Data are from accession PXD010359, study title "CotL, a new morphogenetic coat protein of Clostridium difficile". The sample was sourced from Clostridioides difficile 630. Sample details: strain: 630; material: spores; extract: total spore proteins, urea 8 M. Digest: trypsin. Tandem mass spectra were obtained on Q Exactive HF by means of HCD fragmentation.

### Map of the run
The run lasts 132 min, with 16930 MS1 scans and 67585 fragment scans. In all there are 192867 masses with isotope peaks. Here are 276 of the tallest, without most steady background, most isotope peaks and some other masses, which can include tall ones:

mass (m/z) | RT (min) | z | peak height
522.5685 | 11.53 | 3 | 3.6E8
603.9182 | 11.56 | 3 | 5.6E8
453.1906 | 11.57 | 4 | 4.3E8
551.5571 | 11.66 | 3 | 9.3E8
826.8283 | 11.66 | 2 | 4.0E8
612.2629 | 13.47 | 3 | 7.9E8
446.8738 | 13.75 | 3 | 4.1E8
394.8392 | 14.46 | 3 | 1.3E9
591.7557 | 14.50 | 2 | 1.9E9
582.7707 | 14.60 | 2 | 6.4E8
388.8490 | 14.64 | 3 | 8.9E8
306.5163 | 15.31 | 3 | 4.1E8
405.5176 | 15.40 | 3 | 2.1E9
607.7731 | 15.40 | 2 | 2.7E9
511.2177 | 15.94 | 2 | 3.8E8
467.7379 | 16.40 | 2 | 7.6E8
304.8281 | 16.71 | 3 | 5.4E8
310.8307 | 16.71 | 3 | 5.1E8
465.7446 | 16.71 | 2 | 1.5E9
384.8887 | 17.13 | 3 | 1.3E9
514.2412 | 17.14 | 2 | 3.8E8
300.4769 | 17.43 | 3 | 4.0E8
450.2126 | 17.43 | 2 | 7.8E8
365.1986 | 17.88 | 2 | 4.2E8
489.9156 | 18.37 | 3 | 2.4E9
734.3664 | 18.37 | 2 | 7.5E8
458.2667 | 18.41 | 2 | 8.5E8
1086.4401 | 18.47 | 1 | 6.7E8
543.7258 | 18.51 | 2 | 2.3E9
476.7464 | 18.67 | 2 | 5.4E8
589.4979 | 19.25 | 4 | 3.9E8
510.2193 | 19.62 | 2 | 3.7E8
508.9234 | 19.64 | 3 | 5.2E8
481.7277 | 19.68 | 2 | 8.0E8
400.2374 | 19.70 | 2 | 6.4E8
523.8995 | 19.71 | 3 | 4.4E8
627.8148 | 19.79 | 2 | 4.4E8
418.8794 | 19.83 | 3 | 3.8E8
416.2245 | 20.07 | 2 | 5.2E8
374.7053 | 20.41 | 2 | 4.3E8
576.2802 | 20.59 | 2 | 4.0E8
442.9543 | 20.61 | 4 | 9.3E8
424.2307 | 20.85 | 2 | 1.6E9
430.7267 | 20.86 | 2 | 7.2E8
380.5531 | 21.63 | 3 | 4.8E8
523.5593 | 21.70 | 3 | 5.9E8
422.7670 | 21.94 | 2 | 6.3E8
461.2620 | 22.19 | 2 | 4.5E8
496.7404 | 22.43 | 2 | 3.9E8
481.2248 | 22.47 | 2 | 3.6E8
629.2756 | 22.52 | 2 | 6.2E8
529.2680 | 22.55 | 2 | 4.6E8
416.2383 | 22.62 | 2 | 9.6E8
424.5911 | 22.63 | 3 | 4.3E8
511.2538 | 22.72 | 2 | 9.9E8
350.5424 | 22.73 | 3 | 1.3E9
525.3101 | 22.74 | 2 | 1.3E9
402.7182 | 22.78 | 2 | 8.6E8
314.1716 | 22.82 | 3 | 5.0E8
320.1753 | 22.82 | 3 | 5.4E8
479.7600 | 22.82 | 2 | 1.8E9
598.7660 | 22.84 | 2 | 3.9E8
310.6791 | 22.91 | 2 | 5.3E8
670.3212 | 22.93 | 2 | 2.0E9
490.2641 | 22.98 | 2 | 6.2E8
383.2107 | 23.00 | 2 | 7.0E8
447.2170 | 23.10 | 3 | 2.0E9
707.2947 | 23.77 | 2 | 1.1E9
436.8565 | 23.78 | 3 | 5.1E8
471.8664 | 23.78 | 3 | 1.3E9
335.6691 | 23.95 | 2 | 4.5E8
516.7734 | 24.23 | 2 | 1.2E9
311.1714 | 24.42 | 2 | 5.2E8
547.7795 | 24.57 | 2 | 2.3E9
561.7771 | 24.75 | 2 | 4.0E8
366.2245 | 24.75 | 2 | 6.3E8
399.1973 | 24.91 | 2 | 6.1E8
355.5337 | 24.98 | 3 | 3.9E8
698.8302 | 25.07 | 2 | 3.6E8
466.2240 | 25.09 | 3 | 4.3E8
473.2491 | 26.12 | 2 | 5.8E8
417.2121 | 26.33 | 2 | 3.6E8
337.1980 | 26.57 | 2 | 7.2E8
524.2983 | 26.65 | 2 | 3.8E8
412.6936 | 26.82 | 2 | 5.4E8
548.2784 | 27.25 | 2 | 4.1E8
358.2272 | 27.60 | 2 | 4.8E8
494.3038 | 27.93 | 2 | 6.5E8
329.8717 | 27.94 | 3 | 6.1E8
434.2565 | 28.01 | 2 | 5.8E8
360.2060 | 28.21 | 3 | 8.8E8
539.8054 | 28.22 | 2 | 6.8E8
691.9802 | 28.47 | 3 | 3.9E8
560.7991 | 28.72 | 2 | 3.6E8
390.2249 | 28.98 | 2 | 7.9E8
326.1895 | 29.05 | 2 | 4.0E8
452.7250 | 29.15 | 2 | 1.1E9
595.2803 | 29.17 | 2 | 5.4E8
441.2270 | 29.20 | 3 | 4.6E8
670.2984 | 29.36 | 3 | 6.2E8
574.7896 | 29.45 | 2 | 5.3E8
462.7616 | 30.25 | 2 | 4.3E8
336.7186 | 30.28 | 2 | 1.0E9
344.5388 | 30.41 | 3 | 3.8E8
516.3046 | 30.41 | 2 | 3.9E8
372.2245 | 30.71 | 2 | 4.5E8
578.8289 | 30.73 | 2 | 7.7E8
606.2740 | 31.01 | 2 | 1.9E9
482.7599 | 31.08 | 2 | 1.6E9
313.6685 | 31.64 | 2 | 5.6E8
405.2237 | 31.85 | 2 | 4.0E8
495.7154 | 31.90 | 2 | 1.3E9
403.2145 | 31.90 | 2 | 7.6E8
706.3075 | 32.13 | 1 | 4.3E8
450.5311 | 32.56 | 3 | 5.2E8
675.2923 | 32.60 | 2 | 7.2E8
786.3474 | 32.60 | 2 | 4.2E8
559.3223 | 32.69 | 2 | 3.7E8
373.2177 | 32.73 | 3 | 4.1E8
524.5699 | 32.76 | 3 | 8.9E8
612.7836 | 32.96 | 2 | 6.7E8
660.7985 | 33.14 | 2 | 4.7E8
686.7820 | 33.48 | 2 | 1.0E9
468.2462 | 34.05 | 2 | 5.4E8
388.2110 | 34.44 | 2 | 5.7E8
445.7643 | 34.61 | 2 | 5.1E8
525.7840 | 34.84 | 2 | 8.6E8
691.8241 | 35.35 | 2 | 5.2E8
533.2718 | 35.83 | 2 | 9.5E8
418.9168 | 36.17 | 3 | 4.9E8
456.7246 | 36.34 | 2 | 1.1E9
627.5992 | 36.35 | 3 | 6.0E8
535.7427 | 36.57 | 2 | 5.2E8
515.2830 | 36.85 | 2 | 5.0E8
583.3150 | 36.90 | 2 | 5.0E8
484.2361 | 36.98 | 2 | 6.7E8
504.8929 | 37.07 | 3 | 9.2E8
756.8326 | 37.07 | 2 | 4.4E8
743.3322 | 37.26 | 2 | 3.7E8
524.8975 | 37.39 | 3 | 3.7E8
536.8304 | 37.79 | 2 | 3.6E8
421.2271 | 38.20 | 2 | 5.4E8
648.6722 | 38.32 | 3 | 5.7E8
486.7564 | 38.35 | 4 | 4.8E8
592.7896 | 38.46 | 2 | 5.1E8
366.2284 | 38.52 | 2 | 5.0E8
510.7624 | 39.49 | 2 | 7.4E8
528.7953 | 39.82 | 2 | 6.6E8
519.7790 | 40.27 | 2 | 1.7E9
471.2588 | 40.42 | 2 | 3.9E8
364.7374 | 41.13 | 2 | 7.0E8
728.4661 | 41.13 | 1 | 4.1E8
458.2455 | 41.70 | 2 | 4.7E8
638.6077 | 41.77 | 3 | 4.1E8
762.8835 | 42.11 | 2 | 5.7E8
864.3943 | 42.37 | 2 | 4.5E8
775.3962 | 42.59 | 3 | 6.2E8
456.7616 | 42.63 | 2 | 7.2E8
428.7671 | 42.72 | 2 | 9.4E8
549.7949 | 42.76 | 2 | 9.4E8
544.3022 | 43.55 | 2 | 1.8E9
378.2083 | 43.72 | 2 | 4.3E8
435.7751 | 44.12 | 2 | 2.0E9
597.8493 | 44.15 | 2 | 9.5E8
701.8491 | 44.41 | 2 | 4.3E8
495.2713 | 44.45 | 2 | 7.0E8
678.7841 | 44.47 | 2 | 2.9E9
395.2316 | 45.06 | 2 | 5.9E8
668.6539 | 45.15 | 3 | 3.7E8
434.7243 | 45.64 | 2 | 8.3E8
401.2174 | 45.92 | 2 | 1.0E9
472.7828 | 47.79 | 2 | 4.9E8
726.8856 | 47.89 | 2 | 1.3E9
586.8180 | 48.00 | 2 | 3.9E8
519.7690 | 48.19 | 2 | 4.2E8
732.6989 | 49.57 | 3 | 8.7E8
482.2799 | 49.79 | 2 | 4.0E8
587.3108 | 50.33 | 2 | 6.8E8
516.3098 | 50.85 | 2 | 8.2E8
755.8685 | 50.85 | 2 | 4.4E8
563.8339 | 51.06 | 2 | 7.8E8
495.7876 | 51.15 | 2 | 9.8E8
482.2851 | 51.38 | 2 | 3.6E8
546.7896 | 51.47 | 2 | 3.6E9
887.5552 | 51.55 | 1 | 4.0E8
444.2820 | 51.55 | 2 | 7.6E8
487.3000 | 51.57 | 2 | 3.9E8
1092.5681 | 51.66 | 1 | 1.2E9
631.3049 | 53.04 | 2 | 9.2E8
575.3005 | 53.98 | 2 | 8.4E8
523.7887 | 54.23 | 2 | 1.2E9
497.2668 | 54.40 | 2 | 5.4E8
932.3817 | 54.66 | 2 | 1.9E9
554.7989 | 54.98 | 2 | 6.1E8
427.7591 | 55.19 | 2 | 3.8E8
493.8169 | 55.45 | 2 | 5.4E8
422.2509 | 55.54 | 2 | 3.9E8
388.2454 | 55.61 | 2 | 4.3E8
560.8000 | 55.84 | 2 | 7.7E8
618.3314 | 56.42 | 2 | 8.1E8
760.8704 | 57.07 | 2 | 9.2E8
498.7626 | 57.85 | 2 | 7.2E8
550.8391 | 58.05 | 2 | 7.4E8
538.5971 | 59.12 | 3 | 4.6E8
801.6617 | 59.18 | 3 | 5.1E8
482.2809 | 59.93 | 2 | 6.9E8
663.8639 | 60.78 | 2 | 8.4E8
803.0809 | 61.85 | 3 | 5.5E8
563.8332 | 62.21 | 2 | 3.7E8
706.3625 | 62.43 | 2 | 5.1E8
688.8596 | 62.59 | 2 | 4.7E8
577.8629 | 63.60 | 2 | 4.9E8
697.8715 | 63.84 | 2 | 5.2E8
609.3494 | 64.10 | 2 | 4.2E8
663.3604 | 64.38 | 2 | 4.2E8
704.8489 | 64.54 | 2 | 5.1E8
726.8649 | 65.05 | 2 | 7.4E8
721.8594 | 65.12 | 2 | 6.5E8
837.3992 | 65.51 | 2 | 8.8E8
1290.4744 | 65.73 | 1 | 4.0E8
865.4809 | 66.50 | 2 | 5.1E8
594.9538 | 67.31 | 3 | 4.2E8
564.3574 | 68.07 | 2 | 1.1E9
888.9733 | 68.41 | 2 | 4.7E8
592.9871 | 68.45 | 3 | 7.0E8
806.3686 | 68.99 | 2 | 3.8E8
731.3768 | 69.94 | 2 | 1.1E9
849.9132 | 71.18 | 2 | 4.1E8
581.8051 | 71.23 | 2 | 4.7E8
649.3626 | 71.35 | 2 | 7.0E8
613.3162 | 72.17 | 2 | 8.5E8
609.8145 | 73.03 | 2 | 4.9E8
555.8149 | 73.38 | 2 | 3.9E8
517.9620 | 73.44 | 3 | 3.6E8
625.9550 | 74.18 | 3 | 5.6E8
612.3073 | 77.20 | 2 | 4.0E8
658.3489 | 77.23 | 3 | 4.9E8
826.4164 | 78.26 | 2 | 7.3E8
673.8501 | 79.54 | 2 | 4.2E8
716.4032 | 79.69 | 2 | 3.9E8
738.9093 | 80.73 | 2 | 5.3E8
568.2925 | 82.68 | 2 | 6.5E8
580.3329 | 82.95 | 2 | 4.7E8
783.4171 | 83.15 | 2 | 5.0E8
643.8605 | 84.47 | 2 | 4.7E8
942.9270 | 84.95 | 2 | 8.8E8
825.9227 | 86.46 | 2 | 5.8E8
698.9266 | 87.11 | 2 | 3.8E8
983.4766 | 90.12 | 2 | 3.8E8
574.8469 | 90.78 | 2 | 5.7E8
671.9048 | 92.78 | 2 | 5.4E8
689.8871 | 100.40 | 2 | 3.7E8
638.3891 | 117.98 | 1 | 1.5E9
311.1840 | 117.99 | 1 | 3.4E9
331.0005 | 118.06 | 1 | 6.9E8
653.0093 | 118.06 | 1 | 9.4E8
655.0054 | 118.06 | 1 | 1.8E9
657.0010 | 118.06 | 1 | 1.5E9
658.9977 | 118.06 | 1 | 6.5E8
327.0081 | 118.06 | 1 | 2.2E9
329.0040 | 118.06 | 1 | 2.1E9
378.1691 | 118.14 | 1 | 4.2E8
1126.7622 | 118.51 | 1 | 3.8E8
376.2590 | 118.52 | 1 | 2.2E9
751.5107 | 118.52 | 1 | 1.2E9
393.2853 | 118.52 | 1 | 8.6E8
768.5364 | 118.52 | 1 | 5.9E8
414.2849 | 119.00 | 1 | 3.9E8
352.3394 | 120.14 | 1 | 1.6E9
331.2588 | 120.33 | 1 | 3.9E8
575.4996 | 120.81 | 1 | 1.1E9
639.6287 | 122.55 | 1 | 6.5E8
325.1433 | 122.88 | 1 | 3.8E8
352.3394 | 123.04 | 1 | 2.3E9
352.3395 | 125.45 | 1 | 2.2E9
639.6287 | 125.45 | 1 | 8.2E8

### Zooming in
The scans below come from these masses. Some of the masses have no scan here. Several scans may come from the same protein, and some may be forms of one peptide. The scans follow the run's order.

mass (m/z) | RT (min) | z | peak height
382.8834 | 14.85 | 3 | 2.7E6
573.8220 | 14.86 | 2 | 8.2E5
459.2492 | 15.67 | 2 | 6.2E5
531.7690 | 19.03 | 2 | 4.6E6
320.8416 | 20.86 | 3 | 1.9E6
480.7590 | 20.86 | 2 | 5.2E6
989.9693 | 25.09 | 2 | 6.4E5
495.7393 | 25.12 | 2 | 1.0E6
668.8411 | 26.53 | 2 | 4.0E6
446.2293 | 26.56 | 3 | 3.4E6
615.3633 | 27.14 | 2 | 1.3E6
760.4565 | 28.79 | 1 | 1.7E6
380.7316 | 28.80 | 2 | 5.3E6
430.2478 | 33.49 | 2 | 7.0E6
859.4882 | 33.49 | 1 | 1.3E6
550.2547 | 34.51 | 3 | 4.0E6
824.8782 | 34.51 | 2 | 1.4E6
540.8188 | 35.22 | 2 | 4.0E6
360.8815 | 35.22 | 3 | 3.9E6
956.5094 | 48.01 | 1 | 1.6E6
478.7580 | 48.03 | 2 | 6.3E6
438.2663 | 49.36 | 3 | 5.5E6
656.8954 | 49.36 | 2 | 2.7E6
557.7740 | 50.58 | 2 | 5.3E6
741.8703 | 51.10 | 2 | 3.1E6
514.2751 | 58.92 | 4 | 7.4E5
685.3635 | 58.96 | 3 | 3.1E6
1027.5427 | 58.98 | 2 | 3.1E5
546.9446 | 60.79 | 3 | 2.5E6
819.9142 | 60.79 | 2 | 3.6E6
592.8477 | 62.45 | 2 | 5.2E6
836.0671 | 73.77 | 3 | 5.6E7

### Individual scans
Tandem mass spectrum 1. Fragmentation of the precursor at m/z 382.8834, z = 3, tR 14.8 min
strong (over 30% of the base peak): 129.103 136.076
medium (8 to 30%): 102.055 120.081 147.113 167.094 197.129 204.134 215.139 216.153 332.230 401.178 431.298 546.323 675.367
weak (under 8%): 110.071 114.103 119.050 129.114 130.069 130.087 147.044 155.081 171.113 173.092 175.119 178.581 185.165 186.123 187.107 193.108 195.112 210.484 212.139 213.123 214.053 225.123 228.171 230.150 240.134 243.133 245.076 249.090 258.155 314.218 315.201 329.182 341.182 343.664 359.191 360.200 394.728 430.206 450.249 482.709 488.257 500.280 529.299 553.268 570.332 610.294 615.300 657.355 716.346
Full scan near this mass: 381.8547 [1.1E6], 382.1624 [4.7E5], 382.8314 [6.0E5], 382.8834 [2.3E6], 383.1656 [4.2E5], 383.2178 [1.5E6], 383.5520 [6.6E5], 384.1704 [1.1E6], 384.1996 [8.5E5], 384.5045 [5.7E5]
Matches:
* TKELEDVKGK (99%)
From: Nuclease SbcCD subunit C (sbcC, Q18AP3)
Ion assignments:
mz,ion
147.113,y1
204.134,y2
332.230,y3
431.298,y4
216.153,y4++
546.323,y5
675.367,y6
394.728,y7++
230.150,b2
359.191,b3
716.346,b6
129.103,y1-H2O
130.087,y1-NH3
186.123,y2-H2O
187.107,y2-NH3
314.218,y3-H2O
315.201,y3-NH3
529.299,y5-NH3
657.355,y6-H2O
329.182,y6-H2O++
450.249,y8-H2O++
212.139,b2-H2O
213.123,b2-NH3
341.182,b3-H2O
102.055,imm. E

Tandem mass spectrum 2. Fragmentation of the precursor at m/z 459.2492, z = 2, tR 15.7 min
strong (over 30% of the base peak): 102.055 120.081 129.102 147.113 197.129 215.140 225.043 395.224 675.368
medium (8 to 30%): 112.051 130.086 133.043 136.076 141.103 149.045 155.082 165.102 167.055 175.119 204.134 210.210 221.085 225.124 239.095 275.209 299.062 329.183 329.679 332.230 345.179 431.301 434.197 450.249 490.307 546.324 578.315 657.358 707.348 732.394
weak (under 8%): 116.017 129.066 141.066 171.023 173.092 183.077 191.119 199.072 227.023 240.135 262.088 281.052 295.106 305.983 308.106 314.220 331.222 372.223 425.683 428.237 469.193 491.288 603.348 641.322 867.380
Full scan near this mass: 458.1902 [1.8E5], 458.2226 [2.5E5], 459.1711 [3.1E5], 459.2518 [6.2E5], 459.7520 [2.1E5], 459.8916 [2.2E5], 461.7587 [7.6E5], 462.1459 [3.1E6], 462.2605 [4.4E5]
Against scan 1, the neutral mass is about 229.14 Da lighter. The peaks in common include scan 1's y1, y2, y3, y4, y5 and y6.
Matches:
* ELEDVKGK (99%)
From: Nuclease SbcCD subunit C (sbcC, Q18AP3)
Ion assignments:
mz,ion
147.113,y1
204.134,y2
332.230,y3
431.301,y4
546.324,y5
675.368,y6
129.102,y1-H2O
130.086,y1-NH3
314.220,y3-H2O
657.358,y6-H2O
329.183,y6-H2O++
225.124,b2-H2O
469.193,b4-H2O
102.055,a1
215.140,a2
450.249,parent-H2O++

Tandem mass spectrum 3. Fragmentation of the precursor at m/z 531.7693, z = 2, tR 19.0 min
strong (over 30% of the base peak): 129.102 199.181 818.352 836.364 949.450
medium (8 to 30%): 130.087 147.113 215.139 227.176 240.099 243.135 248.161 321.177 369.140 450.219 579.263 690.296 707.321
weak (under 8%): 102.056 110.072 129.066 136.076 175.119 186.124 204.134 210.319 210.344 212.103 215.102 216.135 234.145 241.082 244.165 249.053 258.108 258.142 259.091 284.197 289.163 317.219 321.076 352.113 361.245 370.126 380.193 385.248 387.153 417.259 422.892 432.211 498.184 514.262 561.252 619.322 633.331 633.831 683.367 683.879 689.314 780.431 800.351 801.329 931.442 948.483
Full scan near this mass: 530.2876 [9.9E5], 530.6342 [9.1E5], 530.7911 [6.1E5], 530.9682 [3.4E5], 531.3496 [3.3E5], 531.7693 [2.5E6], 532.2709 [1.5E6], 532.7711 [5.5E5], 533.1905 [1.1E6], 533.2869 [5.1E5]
Matches:
* ILEQEESSK (99%)
From: Nuclease SbcCD subunit C (sbcC, Q18AP3)
Ion assignments:
mz,ion
147.113,y1
234.145,y2
321.177,y3
450.219,y4
579.263,y5
707.321,y6
836.364,y7
949.450,y8
227.176,b2
129.102,y1-H2O
130.087,y1-NH3
216.135,y2-H2O
432.211,y4-H2O
561.252,y5-H2O
689.314,y6-H2O
690.296,y6-NH3
818.352,y7-H2O
931.442,y8-H2O
199.181,a2
215.139,internal-LE-CO
240.099,internal-EQ-H2O
241.082,internal-EE-H2O
243.135,internal-LE
258.108,internal-EQ
259.091,internal-EE
369.140,internal-EQE-H2O
387.153,internal-EQE
102.056,imm. E

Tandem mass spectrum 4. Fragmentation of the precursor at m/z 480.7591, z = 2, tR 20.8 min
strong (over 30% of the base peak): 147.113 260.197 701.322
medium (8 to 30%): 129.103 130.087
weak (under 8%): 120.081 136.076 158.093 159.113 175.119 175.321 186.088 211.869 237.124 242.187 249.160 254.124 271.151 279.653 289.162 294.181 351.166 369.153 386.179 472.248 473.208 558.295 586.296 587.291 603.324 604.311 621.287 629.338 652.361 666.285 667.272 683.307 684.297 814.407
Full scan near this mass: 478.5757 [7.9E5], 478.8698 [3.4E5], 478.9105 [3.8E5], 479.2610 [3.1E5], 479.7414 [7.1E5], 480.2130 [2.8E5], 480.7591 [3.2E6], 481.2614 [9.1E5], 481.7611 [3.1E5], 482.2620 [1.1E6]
Matches:
* NRDSLDIK (99%)
From: Nuclease SbcCD subunit C (sbcC, Q18AP3)
Ion assignments:
mz,ion
147.113,y1
260.197,y2
271.151,b2
386.179,b3
473.208,b4
586.296,b5
701.322,b6
351.166,b6++
814.407,b7
129.103,y1-H2O
130.087,y1-NH3
242.187,y2-H2O
254.124,b2-NH3
369.153,b3-NH3
683.307,b6-H2O
684.297,b6-NH3
472.248,parent-NH3++

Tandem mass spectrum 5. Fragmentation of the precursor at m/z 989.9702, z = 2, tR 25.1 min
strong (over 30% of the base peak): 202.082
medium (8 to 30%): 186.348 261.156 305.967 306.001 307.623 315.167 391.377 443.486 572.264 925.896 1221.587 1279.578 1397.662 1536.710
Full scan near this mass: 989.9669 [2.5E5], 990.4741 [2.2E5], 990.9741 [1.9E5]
Matches:
* SNIQEWEKEKESTENK (90%)
From: Nuclease SbcCD subunit C (sbcC, Q18AP3)
Ion assignments:
mz,ion
261.156,y2
1221.587,y10
1536.710,y12
202.082,b2
315.167,b3
572.264,b5

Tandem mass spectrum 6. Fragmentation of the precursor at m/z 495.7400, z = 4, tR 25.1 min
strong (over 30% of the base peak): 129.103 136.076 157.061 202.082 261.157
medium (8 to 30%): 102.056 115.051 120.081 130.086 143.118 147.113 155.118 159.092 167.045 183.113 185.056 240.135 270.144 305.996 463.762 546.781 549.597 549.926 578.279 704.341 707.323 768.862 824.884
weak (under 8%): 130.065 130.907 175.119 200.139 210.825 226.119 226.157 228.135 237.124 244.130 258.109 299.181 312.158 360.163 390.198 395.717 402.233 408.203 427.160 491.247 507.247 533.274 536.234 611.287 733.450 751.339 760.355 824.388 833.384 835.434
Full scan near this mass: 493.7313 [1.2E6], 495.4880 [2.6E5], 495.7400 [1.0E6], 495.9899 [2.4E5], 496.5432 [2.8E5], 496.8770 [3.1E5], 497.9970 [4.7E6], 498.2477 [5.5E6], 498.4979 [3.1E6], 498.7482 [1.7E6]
Matches:
* SNIQEWEKEKESTENK as its M+1 isotope (98%)
From: Nuclease SbcCD subunit C (sbcC, Q18AP3)
Ion assignments:
mz,ion
147.113,y1
261.157,y2
390.198,y3
491.247,y4
578.279,y5
707.323,y6
546.781,y9++
704.341,y11++
768.862,y12++
202.082,b2
129.103,y1-H2O
130.086,y1-NH3
244.130,y2-NH3
237.124,y4-H2O++
760.355,y12-NH3++
185.056,b2-NH3
102.056,imm. E
159.092,imm. W

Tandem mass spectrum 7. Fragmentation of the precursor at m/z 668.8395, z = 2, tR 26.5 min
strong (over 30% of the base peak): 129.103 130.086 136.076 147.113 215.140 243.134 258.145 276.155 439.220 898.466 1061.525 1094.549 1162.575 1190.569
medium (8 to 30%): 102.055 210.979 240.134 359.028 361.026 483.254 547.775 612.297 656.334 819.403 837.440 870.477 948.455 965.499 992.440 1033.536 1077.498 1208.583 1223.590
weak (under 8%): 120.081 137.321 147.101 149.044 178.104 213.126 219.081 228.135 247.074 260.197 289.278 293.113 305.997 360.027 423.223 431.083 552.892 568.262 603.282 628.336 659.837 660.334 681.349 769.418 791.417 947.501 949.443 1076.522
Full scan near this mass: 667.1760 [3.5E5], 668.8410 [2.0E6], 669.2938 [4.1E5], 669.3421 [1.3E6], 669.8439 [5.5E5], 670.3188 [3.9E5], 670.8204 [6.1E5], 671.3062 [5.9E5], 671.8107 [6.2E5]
Matches:
* LEEQRLEYEK (99%)
From: Nuclease SbcCD subunit C (sbcC, Q18AP3)
Ion assignments:
mz,ion
147.113,y1
276.155,y2
439.220,y3
568.262,y4
681.349,y5
837.440,y6
965.499,y7
483.254,y7++
1094.549,y8
547.775,y8++
1223.590,y9
612.297,y9++
243.134,b2
656.334,b5
769.418,b6
898.466,b7
1061.525,b8
1190.569,b9
129.103,y1-H2O
130.086,y1-NH3
258.145,y2-H2O
947.501,y7-H2O
1076.522,y8-H2O
215.140,a2
628.336,a5
1033.536,a8
1162.575,a9
659.837,parent-H2O++
660.334,parent-NH3++
293.113,internal-EY
102.055,imm. E
136.076,imm. Y

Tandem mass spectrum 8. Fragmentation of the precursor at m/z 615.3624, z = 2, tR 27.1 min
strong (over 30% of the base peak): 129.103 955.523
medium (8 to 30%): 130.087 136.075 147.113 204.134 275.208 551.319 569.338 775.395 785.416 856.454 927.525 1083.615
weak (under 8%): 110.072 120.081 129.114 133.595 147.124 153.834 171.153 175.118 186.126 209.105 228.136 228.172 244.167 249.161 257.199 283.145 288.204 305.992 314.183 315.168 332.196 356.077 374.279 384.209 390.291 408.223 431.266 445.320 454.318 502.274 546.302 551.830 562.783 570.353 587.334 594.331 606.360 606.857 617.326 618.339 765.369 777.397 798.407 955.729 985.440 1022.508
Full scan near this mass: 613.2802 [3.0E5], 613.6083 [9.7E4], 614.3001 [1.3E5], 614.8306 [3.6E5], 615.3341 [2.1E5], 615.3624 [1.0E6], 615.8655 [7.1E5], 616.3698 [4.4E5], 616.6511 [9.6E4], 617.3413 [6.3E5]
Matches:
* RALLDTDAVKK (99%)
From: Nuclease SbcCD subunit C (sbcC, Q18AP3)
Ion assignments:
mz,ion
147.113,y1
275.208,y2
374.279,y3
445.320,y4
454.318,b4
569.338,b5
785.416,b7
856.454,b8
955.523,b9
1083.615,b10
129.103,y1-H2O
130.087,y1-NH3
257.199,y2-H2O
384.209,b7-H2O++
129.114,a1
927.525,a9
606.360,parent-H2O++
606.857,parent-NH3++
228.172,internal-VK

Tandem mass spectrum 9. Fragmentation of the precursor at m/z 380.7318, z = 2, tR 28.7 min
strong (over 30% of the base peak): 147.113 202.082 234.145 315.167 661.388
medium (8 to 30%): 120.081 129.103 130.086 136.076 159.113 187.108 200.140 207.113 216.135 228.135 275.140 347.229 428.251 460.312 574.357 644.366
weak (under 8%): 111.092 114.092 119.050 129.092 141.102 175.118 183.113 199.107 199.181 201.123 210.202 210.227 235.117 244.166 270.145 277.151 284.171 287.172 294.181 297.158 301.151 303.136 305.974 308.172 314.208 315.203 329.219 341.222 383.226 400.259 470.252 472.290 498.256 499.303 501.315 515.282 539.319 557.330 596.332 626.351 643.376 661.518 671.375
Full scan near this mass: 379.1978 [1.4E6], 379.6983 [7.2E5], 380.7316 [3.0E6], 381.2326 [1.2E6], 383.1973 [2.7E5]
Matches:
* VSNLLSK (99%)
From: Nuclease SbcCD subunit C (sbcC, Q18AP3)
Ion assignments:
mz,ion
147.113,y1
234.145,y2
347.229,y3
460.312,y4
574.357,y5
661.388,y6
187.108,b2
301.151,b3
129.103,y1-H2O
130.086,y1-NH3
216.135,y2-H2O
329.219,y3-H2O
557.330,y5-NH3
643.376,y6-H2O
644.366,y6-NH3
159.113,a2
183.113,internal-LS-H2O
200.140,internal-NL-CO
201.123,internal-LS
202.082,internal-SN
228.135,internal-NL
297.158,internal-SNL-H2O
314.208,internal-LLS
315.167,internal-SNL
341.222,internal-NLL
428.251,internal-SNLL

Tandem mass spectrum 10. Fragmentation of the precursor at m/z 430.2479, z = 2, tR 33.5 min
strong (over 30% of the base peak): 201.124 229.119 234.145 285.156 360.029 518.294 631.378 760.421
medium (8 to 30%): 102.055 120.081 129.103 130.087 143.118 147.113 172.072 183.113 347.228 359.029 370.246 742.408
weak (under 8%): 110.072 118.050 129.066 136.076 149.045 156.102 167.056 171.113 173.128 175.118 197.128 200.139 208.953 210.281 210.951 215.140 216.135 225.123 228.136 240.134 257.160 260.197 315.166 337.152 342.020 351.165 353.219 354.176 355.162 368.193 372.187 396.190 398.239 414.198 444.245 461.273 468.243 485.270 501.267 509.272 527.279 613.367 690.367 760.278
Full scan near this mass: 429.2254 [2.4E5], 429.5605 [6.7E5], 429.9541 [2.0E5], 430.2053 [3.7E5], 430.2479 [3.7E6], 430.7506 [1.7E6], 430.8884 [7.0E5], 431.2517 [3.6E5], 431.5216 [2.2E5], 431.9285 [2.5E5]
Matches:
* VEIGNISK (99%)
From: Nuclease SbcCD subunit C (sbcC, Q18AP3)
Ion assignments:
mz,ion
147.113,y1
234.145,y2
347.228,y3
461.273,y4
518.294,y5
631.378,y6
760.421,y7
229.119,b2
129.103,y1-H2O
130.087,y1-NH3
216.135,y2-H2O
444.245,y4-NH3
501.267,y5-NH3
613.367,y6-H2O
742.408,y7-H2O
201.124,a2
143.118,internal-IG-CO
171.113,internal-IG
172.072,internal-GN
200.139,internal-NI-CO
228.136,internal-NI
285.156,internal-IGN
315.166,internal-NIS
372.187,internal-GNIS
398.239,internal-IGNI
414.198,internal-EIGN
102.055,imm. E

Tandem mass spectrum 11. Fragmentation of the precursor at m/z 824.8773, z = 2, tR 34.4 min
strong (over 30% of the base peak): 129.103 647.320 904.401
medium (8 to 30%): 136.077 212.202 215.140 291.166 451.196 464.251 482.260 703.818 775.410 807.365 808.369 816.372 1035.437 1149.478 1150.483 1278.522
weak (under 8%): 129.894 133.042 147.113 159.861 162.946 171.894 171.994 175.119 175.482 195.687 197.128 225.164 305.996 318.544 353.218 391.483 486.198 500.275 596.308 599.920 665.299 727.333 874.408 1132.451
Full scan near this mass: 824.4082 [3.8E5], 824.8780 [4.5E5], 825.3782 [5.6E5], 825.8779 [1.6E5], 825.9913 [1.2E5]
Matches:
* ELKENMPC(+57.02)PVC(+57.02)GSK (99%)
From: Nuclease SbcCD subunit C (sbcC, Q18AP3)
Ion assignments:
mz,ion
147.113,y1
291.166,y3
451.196,y4
647.320,y6
904.401,y8
1035.437,y9
1149.478,y10
1278.522,y11
703.818,y12++
500.275,b4
129.103,y1-H2O
1132.451,y10-NH3
353.218,b3-H2O
482.260,b4-H2O
596.308,b5-H2O
727.333,b6-H2O
215.140,a2
816.372,parent-NH3++
197.128,internal-PV
133.042,imm. C(cam)

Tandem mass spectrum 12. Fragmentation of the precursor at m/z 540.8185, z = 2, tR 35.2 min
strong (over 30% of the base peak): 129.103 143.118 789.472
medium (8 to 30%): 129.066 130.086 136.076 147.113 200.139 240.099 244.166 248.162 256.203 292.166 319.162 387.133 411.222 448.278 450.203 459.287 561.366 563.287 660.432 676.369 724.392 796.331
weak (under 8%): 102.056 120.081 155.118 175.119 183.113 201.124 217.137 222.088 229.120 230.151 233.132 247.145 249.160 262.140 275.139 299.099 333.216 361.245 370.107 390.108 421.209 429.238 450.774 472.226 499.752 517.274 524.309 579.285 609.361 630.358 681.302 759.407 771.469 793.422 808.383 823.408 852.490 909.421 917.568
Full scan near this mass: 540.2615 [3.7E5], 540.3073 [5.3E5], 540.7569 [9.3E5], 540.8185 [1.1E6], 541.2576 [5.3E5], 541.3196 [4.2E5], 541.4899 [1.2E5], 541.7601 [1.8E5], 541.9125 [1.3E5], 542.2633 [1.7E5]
Matches:
* YKEVISITK (99%)
From: Nuclease SbcCD subunit C (sbcC, Q18AP3)
Ion assignments:
mz,ion
147.113,y1
248.162,y2
361.245,y3
448.278,y4
561.366,y5
660.432,y6
789.472,y7
917.568,y8
459.287,y8++
292.166,b2
421.209,b3
129.103,y1-H2O
130.086,y1-NH3
230.151,y2-H2O
771.469,y7-H2O
450.774,y8-NH3++
275.139,b2-NH3
429.238,internal-EVIS
102.056,imm. E
136.076,imm. Y

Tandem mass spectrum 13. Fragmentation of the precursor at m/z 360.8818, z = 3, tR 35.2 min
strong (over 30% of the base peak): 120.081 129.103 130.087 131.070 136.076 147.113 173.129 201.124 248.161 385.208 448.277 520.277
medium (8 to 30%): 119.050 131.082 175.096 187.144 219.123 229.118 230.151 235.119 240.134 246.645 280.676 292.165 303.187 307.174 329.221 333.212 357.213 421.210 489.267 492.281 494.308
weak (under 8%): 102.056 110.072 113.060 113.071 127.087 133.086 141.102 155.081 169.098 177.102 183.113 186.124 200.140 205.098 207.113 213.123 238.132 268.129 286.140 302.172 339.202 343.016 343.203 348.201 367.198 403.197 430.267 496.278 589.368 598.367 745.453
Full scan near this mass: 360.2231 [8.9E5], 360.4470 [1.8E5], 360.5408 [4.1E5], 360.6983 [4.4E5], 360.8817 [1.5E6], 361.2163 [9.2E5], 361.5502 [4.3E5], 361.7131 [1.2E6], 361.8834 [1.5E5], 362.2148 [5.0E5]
Same neutral mass as scan 12, at another charge and at about the same time. Recurring here: scan 12's b2, b3, y1, y2 and y4.
Matches:
* YKEVISITK (99%)
From: Nuclease SbcCD subunit C (sbcC, Q18AP3)
Ion assignments:
mz,ion
147.113,y1
248.161,y2
448.277,y4
292.165,b2
421.210,b3
520.277,b4
129.103,y1-H2O
130.087,y1-NH3
230.151,y2-H2O
430.267,y4-H2O
403.197,b3-H2O
492.281,a4
302.172,internal-SIT
339.202,internal-KEV-H2O
357.213,internal-KEV
102.056,imm. E
136.076,imm. Y

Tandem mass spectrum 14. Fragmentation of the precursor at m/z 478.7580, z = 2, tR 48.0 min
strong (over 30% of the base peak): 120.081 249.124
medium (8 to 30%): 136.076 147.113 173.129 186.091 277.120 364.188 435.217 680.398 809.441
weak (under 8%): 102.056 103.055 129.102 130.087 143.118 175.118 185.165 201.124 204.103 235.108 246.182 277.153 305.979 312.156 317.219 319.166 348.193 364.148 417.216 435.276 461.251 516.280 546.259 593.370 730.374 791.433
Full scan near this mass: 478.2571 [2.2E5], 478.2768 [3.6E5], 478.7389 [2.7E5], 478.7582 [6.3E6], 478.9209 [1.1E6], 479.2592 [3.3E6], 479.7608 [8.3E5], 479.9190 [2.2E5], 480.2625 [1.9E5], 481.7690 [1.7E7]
Matches:
* FESIYAVK (99%)
From: Nuclease SbcCD subunit C (sbcC, Q18AP3)
Ion assignments:
mz,ion
147.113,y1
246.182,y2
317.219,y3
593.370,y5
680.398,y6
809.441,y7
277.120,b2
364.148,b3
129.102,y1-H2O
130.087,y1-NH3
791.433,y7-H2O
249.124,a2
173.129,internal-SI-CO
201.124,internal-SI
235.108,internal-YA
277.153,internal-IY
348.193,internal-IYA
364.188,internal-SIY
102.056,imm. E
120.081,imm. F
136.076,imm. Y

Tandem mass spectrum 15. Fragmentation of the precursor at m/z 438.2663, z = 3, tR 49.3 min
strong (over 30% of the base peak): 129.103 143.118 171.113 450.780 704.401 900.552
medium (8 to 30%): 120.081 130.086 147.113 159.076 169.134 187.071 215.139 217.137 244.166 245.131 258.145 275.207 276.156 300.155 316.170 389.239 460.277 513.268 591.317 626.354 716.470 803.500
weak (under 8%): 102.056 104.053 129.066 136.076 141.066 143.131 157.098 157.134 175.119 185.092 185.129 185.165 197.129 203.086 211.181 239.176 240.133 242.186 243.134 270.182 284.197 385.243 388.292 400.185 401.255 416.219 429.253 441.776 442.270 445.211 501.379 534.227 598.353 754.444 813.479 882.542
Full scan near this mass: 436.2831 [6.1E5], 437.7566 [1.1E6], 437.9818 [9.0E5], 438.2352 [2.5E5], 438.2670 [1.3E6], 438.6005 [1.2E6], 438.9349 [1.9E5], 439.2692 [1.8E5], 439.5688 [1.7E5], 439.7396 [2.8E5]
Matches:
* LGEIPSSQLLKK (99%)
From: Nuclease SbcCD subunit C (sbcC, Q18AP3)
Ion assignments:
mz,ion
147.113,y1
275.207,y2
388.292,y3
501.379,y4
716.470,y6
803.500,y7
900.552,y8
450.780,y8++
171.113,b2
300.155,b3
129.103,y1-H2O
130.086,y1-NH3
882.542,y8-H2O
441.776,y8-H2O++
442.270,y8-NH3++
143.118,a2
157.098,internal-PS-CO
159.076,internal-GE-CO
185.092,internal-PS
187.071,internal-GE
215.139,internal-EI-CO
242.186,internal-LK
243.134,internal-EI
400.185,internal-PSSQ
513.268,internal-PSSQL
626.354,internal-PSSQLL
102.056,imm. E

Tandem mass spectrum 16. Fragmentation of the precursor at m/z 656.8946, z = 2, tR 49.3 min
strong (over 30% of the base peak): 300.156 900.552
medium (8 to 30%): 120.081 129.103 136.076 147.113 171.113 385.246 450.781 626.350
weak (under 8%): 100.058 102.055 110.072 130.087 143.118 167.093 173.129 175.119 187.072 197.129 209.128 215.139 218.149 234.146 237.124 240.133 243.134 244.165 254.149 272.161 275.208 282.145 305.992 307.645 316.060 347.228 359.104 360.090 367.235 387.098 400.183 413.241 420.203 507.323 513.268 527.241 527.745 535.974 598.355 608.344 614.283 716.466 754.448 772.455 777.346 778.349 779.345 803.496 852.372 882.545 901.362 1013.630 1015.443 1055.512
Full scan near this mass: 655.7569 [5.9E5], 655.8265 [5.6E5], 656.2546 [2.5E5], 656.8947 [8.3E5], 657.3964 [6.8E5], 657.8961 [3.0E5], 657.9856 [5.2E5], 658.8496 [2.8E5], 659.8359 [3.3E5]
The same neutral mass as scan 15, in a different charge state and at about the same time. The peaks in common include scan 15's b2, b3, y1, y2, y6, y7, y8 and y8++.
Matches:
* LGEIPSSQLLKK (99%)
From: Nuclease SbcCD subunit C (sbcC, Q18AP3)
Ion assignments:
mz,ion
147.113,y1
275.208,y2
716.466,y6
803.496,y7
900.552,y8
450.781,y8++
1013.630,y9
507.323,y9++
171.113,b2
300.156,b3
413.241,b4
129.103,y1-H2O
130.087,y1-NH3
882.545,y8-H2O
282.145,b3-H2O
143.118,a2
272.161,a3
385.246,a4
187.072,internal-GE
215.139,internal-EI-CO
243.134,internal-EI
400.183,internal-PSSQ
513.268,internal-PSSQL
626.350,internal-PSSQLL
102.055,imm. E

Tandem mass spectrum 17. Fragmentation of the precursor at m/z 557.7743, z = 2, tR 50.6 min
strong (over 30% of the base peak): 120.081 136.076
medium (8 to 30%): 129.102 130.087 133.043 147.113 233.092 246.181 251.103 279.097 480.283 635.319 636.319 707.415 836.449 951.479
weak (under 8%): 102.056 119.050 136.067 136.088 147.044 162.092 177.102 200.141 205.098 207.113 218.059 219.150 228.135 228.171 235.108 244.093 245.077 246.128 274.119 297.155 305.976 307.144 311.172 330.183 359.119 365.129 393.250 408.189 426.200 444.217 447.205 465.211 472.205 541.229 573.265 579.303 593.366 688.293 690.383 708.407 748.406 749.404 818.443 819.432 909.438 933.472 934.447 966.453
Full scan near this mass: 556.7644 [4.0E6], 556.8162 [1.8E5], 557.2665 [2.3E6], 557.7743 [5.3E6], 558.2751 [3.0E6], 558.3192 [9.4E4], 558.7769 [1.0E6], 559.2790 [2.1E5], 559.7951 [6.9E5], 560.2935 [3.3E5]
Matches:
* YDENISFVK (99%)
From: Nuclease SbcCD subunit C (sbcC, Q18AP3)
Ion assignments:
mz,ion
147.113,y1
246.181,y2
393.250,y3
480.283,y4
593.366,y5
707.415,y6
836.449,y7
951.479,y8
279.097,b2
129.102,y1-H2O
130.087,y1-NH3
228.171,y2-H2O
690.383,y6-NH3
818.443,y7-H2O
819.432,y7-NH3
933.472,y8-H2O
934.447,y8-NH3
251.103,a2
200.141,internal-NI-CO
207.113,internal-SF-CO
228.135,internal-NI
235.108,internal-SF
244.093,internal-EN
245.077,internal-DE
359.119,internal-DEN
472.205,internal-DENI
102.056,imm. E
120.081,imm. F
136.076,imm. Y
Probably mixed in: FGC(+57.02)LGLGTC(+57.02)K [z=2] - b2 205.098, y2 307.144, b3 365.129, y3 408.189, y4 465.211, y6 635.319, y7 748.406

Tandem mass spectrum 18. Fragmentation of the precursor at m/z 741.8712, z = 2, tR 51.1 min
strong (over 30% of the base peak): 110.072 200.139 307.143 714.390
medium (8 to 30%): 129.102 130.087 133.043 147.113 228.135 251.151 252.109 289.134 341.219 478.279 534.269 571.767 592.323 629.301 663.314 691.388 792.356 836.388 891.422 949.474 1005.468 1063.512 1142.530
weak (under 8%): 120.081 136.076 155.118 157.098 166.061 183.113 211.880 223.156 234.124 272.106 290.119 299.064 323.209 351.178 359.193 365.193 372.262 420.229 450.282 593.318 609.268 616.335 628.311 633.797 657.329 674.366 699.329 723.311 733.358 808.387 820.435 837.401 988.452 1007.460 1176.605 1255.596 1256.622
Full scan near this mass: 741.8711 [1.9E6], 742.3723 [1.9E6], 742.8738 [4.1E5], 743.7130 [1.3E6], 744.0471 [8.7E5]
Matches:
* NLLHNVEENIC(+57.02)K (99%)
From: Nuclease SbcCD subunit C (sbcC, Q18AP3)
Ion assignments:
mz,ion
147.113,y1
307.143,y2
420.229,y3
534.269,y4
663.314,y5
792.356,y6
891.422,y7
1005.468,y8
1142.530,y9
571.767,y9++
628.311,y10++
228.135,b2
341.219,b3
478.279,b4
592.323,b5
691.388,b6
820.435,b7
949.474,b8
1063.512,b9
1176.605,b10
129.102,y1-H2O
130.087,y1-NH3
289.134,y2-H2O
290.119,y2-NH3
988.452,y8-NH3
323.209,b3-H2O
674.366,b6-NH3
200.139,a2
450.282,a4
733.358,parent-NH3++
223.156,internal-LH-CO
251.151,internal-LH
252.109,internal-HN
351.178,internal-HNV
365.193,internal-LHN
110.072,imm. H
133.043,imm. C(cam)

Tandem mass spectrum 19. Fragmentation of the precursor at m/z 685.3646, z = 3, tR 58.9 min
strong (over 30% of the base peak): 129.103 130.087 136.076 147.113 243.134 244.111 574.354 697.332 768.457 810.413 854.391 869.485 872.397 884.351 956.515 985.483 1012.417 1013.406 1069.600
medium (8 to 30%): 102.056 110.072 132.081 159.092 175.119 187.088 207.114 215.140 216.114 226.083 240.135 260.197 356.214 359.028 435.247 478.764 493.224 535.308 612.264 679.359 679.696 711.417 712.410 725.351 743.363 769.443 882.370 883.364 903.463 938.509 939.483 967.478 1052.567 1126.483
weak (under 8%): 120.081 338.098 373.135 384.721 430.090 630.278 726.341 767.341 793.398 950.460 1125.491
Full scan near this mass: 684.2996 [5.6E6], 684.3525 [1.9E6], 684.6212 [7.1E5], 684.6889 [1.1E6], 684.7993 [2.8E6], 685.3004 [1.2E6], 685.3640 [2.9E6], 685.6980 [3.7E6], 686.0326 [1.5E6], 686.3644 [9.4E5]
Matches:
* ENEKELELLSTGHSNLLK (99%)
From: Nuclease SbcCD subunit C (sbcC, Q18AP3)
Ion assignments:
mz,ion
147.113,y1
260.197,y2
574.354,y5
711.417,y6
356.214,y6++
384.721,y7++
869.485,y8
435.247,y8++
956.515,y9
478.764,y9++
1069.600,y10
535.308,y10++
373.135,b3
630.278,b5
743.363,b6
872.397,b7
985.483,b8
129.103,y1-H2O
130.087,y1-NH3
938.509,y9-H2O
939.483,y9-NH3
1052.567,y10-NH3
226.083,b2-H2O
612.264,b5-H2O
725.351,b6-H2O
726.341,b6-NH3
854.391,b7-H2O
967.478,b8-H2O
102.056,a1
679.359,parent-H2O+++
679.696,parent-NH3+++
215.140,internal-EL-CO
243.134,internal-EL
110.072,imm. H

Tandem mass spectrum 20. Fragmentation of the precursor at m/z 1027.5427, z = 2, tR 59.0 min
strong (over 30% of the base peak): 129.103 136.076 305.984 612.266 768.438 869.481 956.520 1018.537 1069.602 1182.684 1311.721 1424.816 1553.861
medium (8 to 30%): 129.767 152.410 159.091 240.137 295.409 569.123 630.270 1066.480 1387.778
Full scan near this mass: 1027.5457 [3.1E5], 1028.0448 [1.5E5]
Same neutral mass as scan 19, at another charge and at about the same time. Shared peaks include that scan's b5, y8, y9 and y10.
Matches:
* ENEKELELLSTGHSNLLK (90%)
From: Nuclease SbcCD subunit C (sbcC, Q18AP3)
Ion assignments:
mz,ion
768.438,y7
869.481,y8
956.520,y9
1069.602,y10
1182.684,y11
1311.721,y12
1424.816,y13
1553.861,y14
630.270,b5
129.103,y1-H2O
612.266,b5-H2O
1018.537,parent-H2O++

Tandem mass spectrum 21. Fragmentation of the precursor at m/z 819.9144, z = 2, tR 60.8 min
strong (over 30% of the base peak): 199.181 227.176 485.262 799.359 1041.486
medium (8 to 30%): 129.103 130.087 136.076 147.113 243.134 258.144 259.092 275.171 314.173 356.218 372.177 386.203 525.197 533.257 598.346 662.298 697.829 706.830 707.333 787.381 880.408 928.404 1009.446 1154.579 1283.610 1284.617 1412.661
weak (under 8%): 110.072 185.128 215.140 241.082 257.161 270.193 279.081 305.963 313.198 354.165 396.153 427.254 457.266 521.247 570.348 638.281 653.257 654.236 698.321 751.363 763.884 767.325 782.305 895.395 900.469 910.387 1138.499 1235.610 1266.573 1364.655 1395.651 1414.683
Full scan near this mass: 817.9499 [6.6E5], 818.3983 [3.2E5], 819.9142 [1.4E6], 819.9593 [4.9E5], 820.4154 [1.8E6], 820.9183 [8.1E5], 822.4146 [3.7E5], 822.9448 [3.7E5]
Matches:
* LIEEILEHEEEQK (99%)
From: Nuclease SbcCD subunit C (sbcC, Q18AP3)
Ion assignments:
mz,ion
147.113,y1
275.171,y2
533.257,y4
662.298,y5
799.359,y6
928.404,y7
1041.486,y8
521.247,y8++
1154.579,y9
1283.610,y10
1412.661,y11
706.830,y11++
227.176,b2
356.218,b3
485.262,b4
598.346,b5
1235.610,b10
1364.655,b11
129.103,y1-H2O
130.087,y1-NH3
257.161,y2-H2O
258.144,y2-NH3
386.203,y3-H2O
910.387,y7-H2O
697.829,y11-H2O++
698.321,y11-NH3++
199.181,a2
457.266,a4
570.348,a5
215.140,internal-IE-CO
241.082,internal-EE-H2O
243.134,internal-IE
259.092,internal-EE
354.165,internal-IEE-H2O
372.177,internal-IEE
396.153,internal-EHE
525.197,internal-EHEE
110.072,imm. H
707.333,y11++ 13C
1284.617,y10 13C

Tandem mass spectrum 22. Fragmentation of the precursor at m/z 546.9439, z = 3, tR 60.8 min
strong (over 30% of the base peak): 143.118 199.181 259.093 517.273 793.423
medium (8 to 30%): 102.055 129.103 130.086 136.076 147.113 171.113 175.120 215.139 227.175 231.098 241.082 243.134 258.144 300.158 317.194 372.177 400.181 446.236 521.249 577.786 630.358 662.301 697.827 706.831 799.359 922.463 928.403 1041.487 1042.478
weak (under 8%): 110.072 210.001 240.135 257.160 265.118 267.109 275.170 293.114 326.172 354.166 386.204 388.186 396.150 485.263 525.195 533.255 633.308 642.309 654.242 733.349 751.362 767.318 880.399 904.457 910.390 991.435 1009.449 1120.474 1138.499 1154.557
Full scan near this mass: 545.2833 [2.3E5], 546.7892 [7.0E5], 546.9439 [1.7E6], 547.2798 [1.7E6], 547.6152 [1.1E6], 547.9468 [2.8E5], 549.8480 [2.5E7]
The same neutral mass as scan 21, at another charge and at about the same time. Recurring here: scan 21's y4, y5, y6, y7, y8, y8++, y9 and y11++.
Matches:
* LIEEILEHEEEQK (99%)
From: Nuclease SbcCD subunit C (sbcC, Q18AP3)
Ion assignments:
mz,ion
147.113,y1
275.170,y2
533.255,y4
662.301,y5
799.359,y6
400.181,y6++
928.403,y7
1041.487,y8
521.249,y8++
1154.557,y9
577.786,y9++
642.309,y10++
706.831,y11++
227.175,b2
485.263,b4
129.103,y1-H2O
130.086,y1-NH3
257.160,y2-H2O
258.144,y2-NH3
386.204,y3-H2O
910.390,y7-H2O
633.308,y10-H2O++
697.827,y11-H2O++
199.181,a2
215.139,internal-IE-CO
231.098,internal-EE-CO
241.082,internal-EE-H2O
243.134,internal-IE
259.093,internal-EE
267.109,internal-EH
354.166,internal-IEE-H2O
372.177,internal-IEE
396.150,internal-EHE
525.195,internal-EHEE
102.055,imm. E
110.072,imm. H
Probably mixed in: GIEYLAEAAR [z=2] - b2 171.113, y1 175.120, b3 300.158, y3 317.194, y4 446.236, y5 517.273, y6 630.358, y7 793.423, y8 922.463

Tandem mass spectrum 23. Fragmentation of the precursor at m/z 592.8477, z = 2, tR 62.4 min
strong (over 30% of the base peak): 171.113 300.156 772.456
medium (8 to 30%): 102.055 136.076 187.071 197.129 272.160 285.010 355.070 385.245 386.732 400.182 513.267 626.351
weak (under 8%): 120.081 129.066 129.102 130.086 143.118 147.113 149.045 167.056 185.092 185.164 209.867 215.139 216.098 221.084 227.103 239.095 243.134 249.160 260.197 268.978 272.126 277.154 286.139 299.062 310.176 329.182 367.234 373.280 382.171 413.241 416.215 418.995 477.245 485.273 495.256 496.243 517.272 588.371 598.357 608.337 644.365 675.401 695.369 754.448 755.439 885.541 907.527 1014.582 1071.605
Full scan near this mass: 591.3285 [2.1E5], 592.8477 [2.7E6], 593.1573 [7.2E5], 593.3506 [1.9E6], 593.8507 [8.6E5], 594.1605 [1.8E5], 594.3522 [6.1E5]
Against scan 16, the neutral mass is about 128.09 Da lighter. Shared peaks include scan 16's b2, b3, b4 and y1. Shifted by that mass, divided by the ion's charge: scan 16's y6 to 588.371 (y5 here), y7 to 675.401 (y6 here), y8 to 772.456 (y7 here), y8++ to 386.732 (y7++ here), y9 to 885.541 (y8 here).
Matches:
* LGEIPSSQLLK (99%)
From: Nuclease SbcCD subunit C (sbcC, Q18AP3)
Ion assignments:
mz,ion
147.113,y1
260.197,y2
373.280,y3
588.371,y5
675.401,y6
772.456,y7
386.732,y7++
885.541,y8
1014.582,y9
1071.605,y10
171.113,b2
300.156,b3
413.241,b4
129.102,y1-H2O
130.086,y1-NH3
754.448,y7-H2O
143.118,a2
272.160,a3
385.245,a4
185.092,internal-PS
187.071,internal-GE
215.139,internal-EI-CO
216.098,internal-SQ
243.134,internal-EI
272.126,internal-PSS
329.182,internal-SQL
400.182,internal-PSSQ
416.215,internal-SSQL
513.267,internal-PSSQL
626.351,internal-PSSQLL
102.055,imm. E

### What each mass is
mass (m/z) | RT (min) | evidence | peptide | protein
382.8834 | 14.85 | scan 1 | TKELEDVKGK | sbcC
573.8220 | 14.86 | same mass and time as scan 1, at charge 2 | TKELEDVKGK | sbcC
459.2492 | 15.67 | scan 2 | ELEDVKGK | sbcC
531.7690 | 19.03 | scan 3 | ILEQEESSK | sbcC
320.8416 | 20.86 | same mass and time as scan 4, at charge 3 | NRDSLDIK | sbcC
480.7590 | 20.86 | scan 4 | NRDSLDIK | sbcC
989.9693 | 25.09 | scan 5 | SNIQEWEKEKESTENK | sbcC
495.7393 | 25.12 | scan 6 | SNIQEWEKEKESTENK as its M+1 isotope | sbcC
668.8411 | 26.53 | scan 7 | LEEQRLEYEK | sbcC
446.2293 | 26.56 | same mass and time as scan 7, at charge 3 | LEEQRLEYEK | sbcC
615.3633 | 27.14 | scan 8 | RALLDTDAVKK | sbcC
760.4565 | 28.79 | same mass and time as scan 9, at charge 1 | VSNLLSK | sbcC
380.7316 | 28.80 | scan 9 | VSNLLSK | sbcC
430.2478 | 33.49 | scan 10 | VEIGNISK | sbcC
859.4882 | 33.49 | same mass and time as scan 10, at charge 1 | VEIGNISK | sbcC
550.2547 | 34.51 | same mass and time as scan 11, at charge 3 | ELKENMPC(+57.02)PVC(+57.02)GSK | sbcC
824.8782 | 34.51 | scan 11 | ELKENMPC(+57.02)PVC(+57.02)GSK | sbcC
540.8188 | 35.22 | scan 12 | YKEVISITK | sbcC
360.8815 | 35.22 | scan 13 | YKEVISITK | sbcC
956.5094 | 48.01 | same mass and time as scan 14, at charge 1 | FESIYAVK | sbcC
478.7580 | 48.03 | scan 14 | FESIYAVK | sbcC
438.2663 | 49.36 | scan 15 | LGEIPSSQLLKK | sbcC
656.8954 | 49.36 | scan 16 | LGEIPSSQLLKK | sbcC
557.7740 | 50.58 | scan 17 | YDENISFVK | sbcC
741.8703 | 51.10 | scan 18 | NLLHNVEENIC(+57.02)K | sbcC
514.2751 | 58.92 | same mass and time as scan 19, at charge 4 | ENEKELELLSTGHSNLLK | sbcC
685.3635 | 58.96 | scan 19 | ENEKELELLSTGHSNLLK | sbcC
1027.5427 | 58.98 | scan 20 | ENEKELELLSTGHSNLLK | sbcC
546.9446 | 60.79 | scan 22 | LIEEILEHEEEQK | sbcC
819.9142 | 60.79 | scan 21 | LIEEILEHEEEQK | sbcC
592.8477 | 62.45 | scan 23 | LGEIPSSQLLK | sbcC
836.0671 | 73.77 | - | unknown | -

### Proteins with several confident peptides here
- Scans 1, 2, 3, 4, 5, 6, 7, 8, 9, 10, 11, 12, 13, 14, 15, 16, 17, 18, 19, 20, 21, 22 and 23: 18 peptides of Nuclease SbcCD subunit C (sbcC, Q18AP3). These scans cover residues 577-590, 600-608, 643-664, 677-692, 751-757, 763-788, 821-829, 835-855, 858-867, 902-933 and 968-975 of its 1175 residues.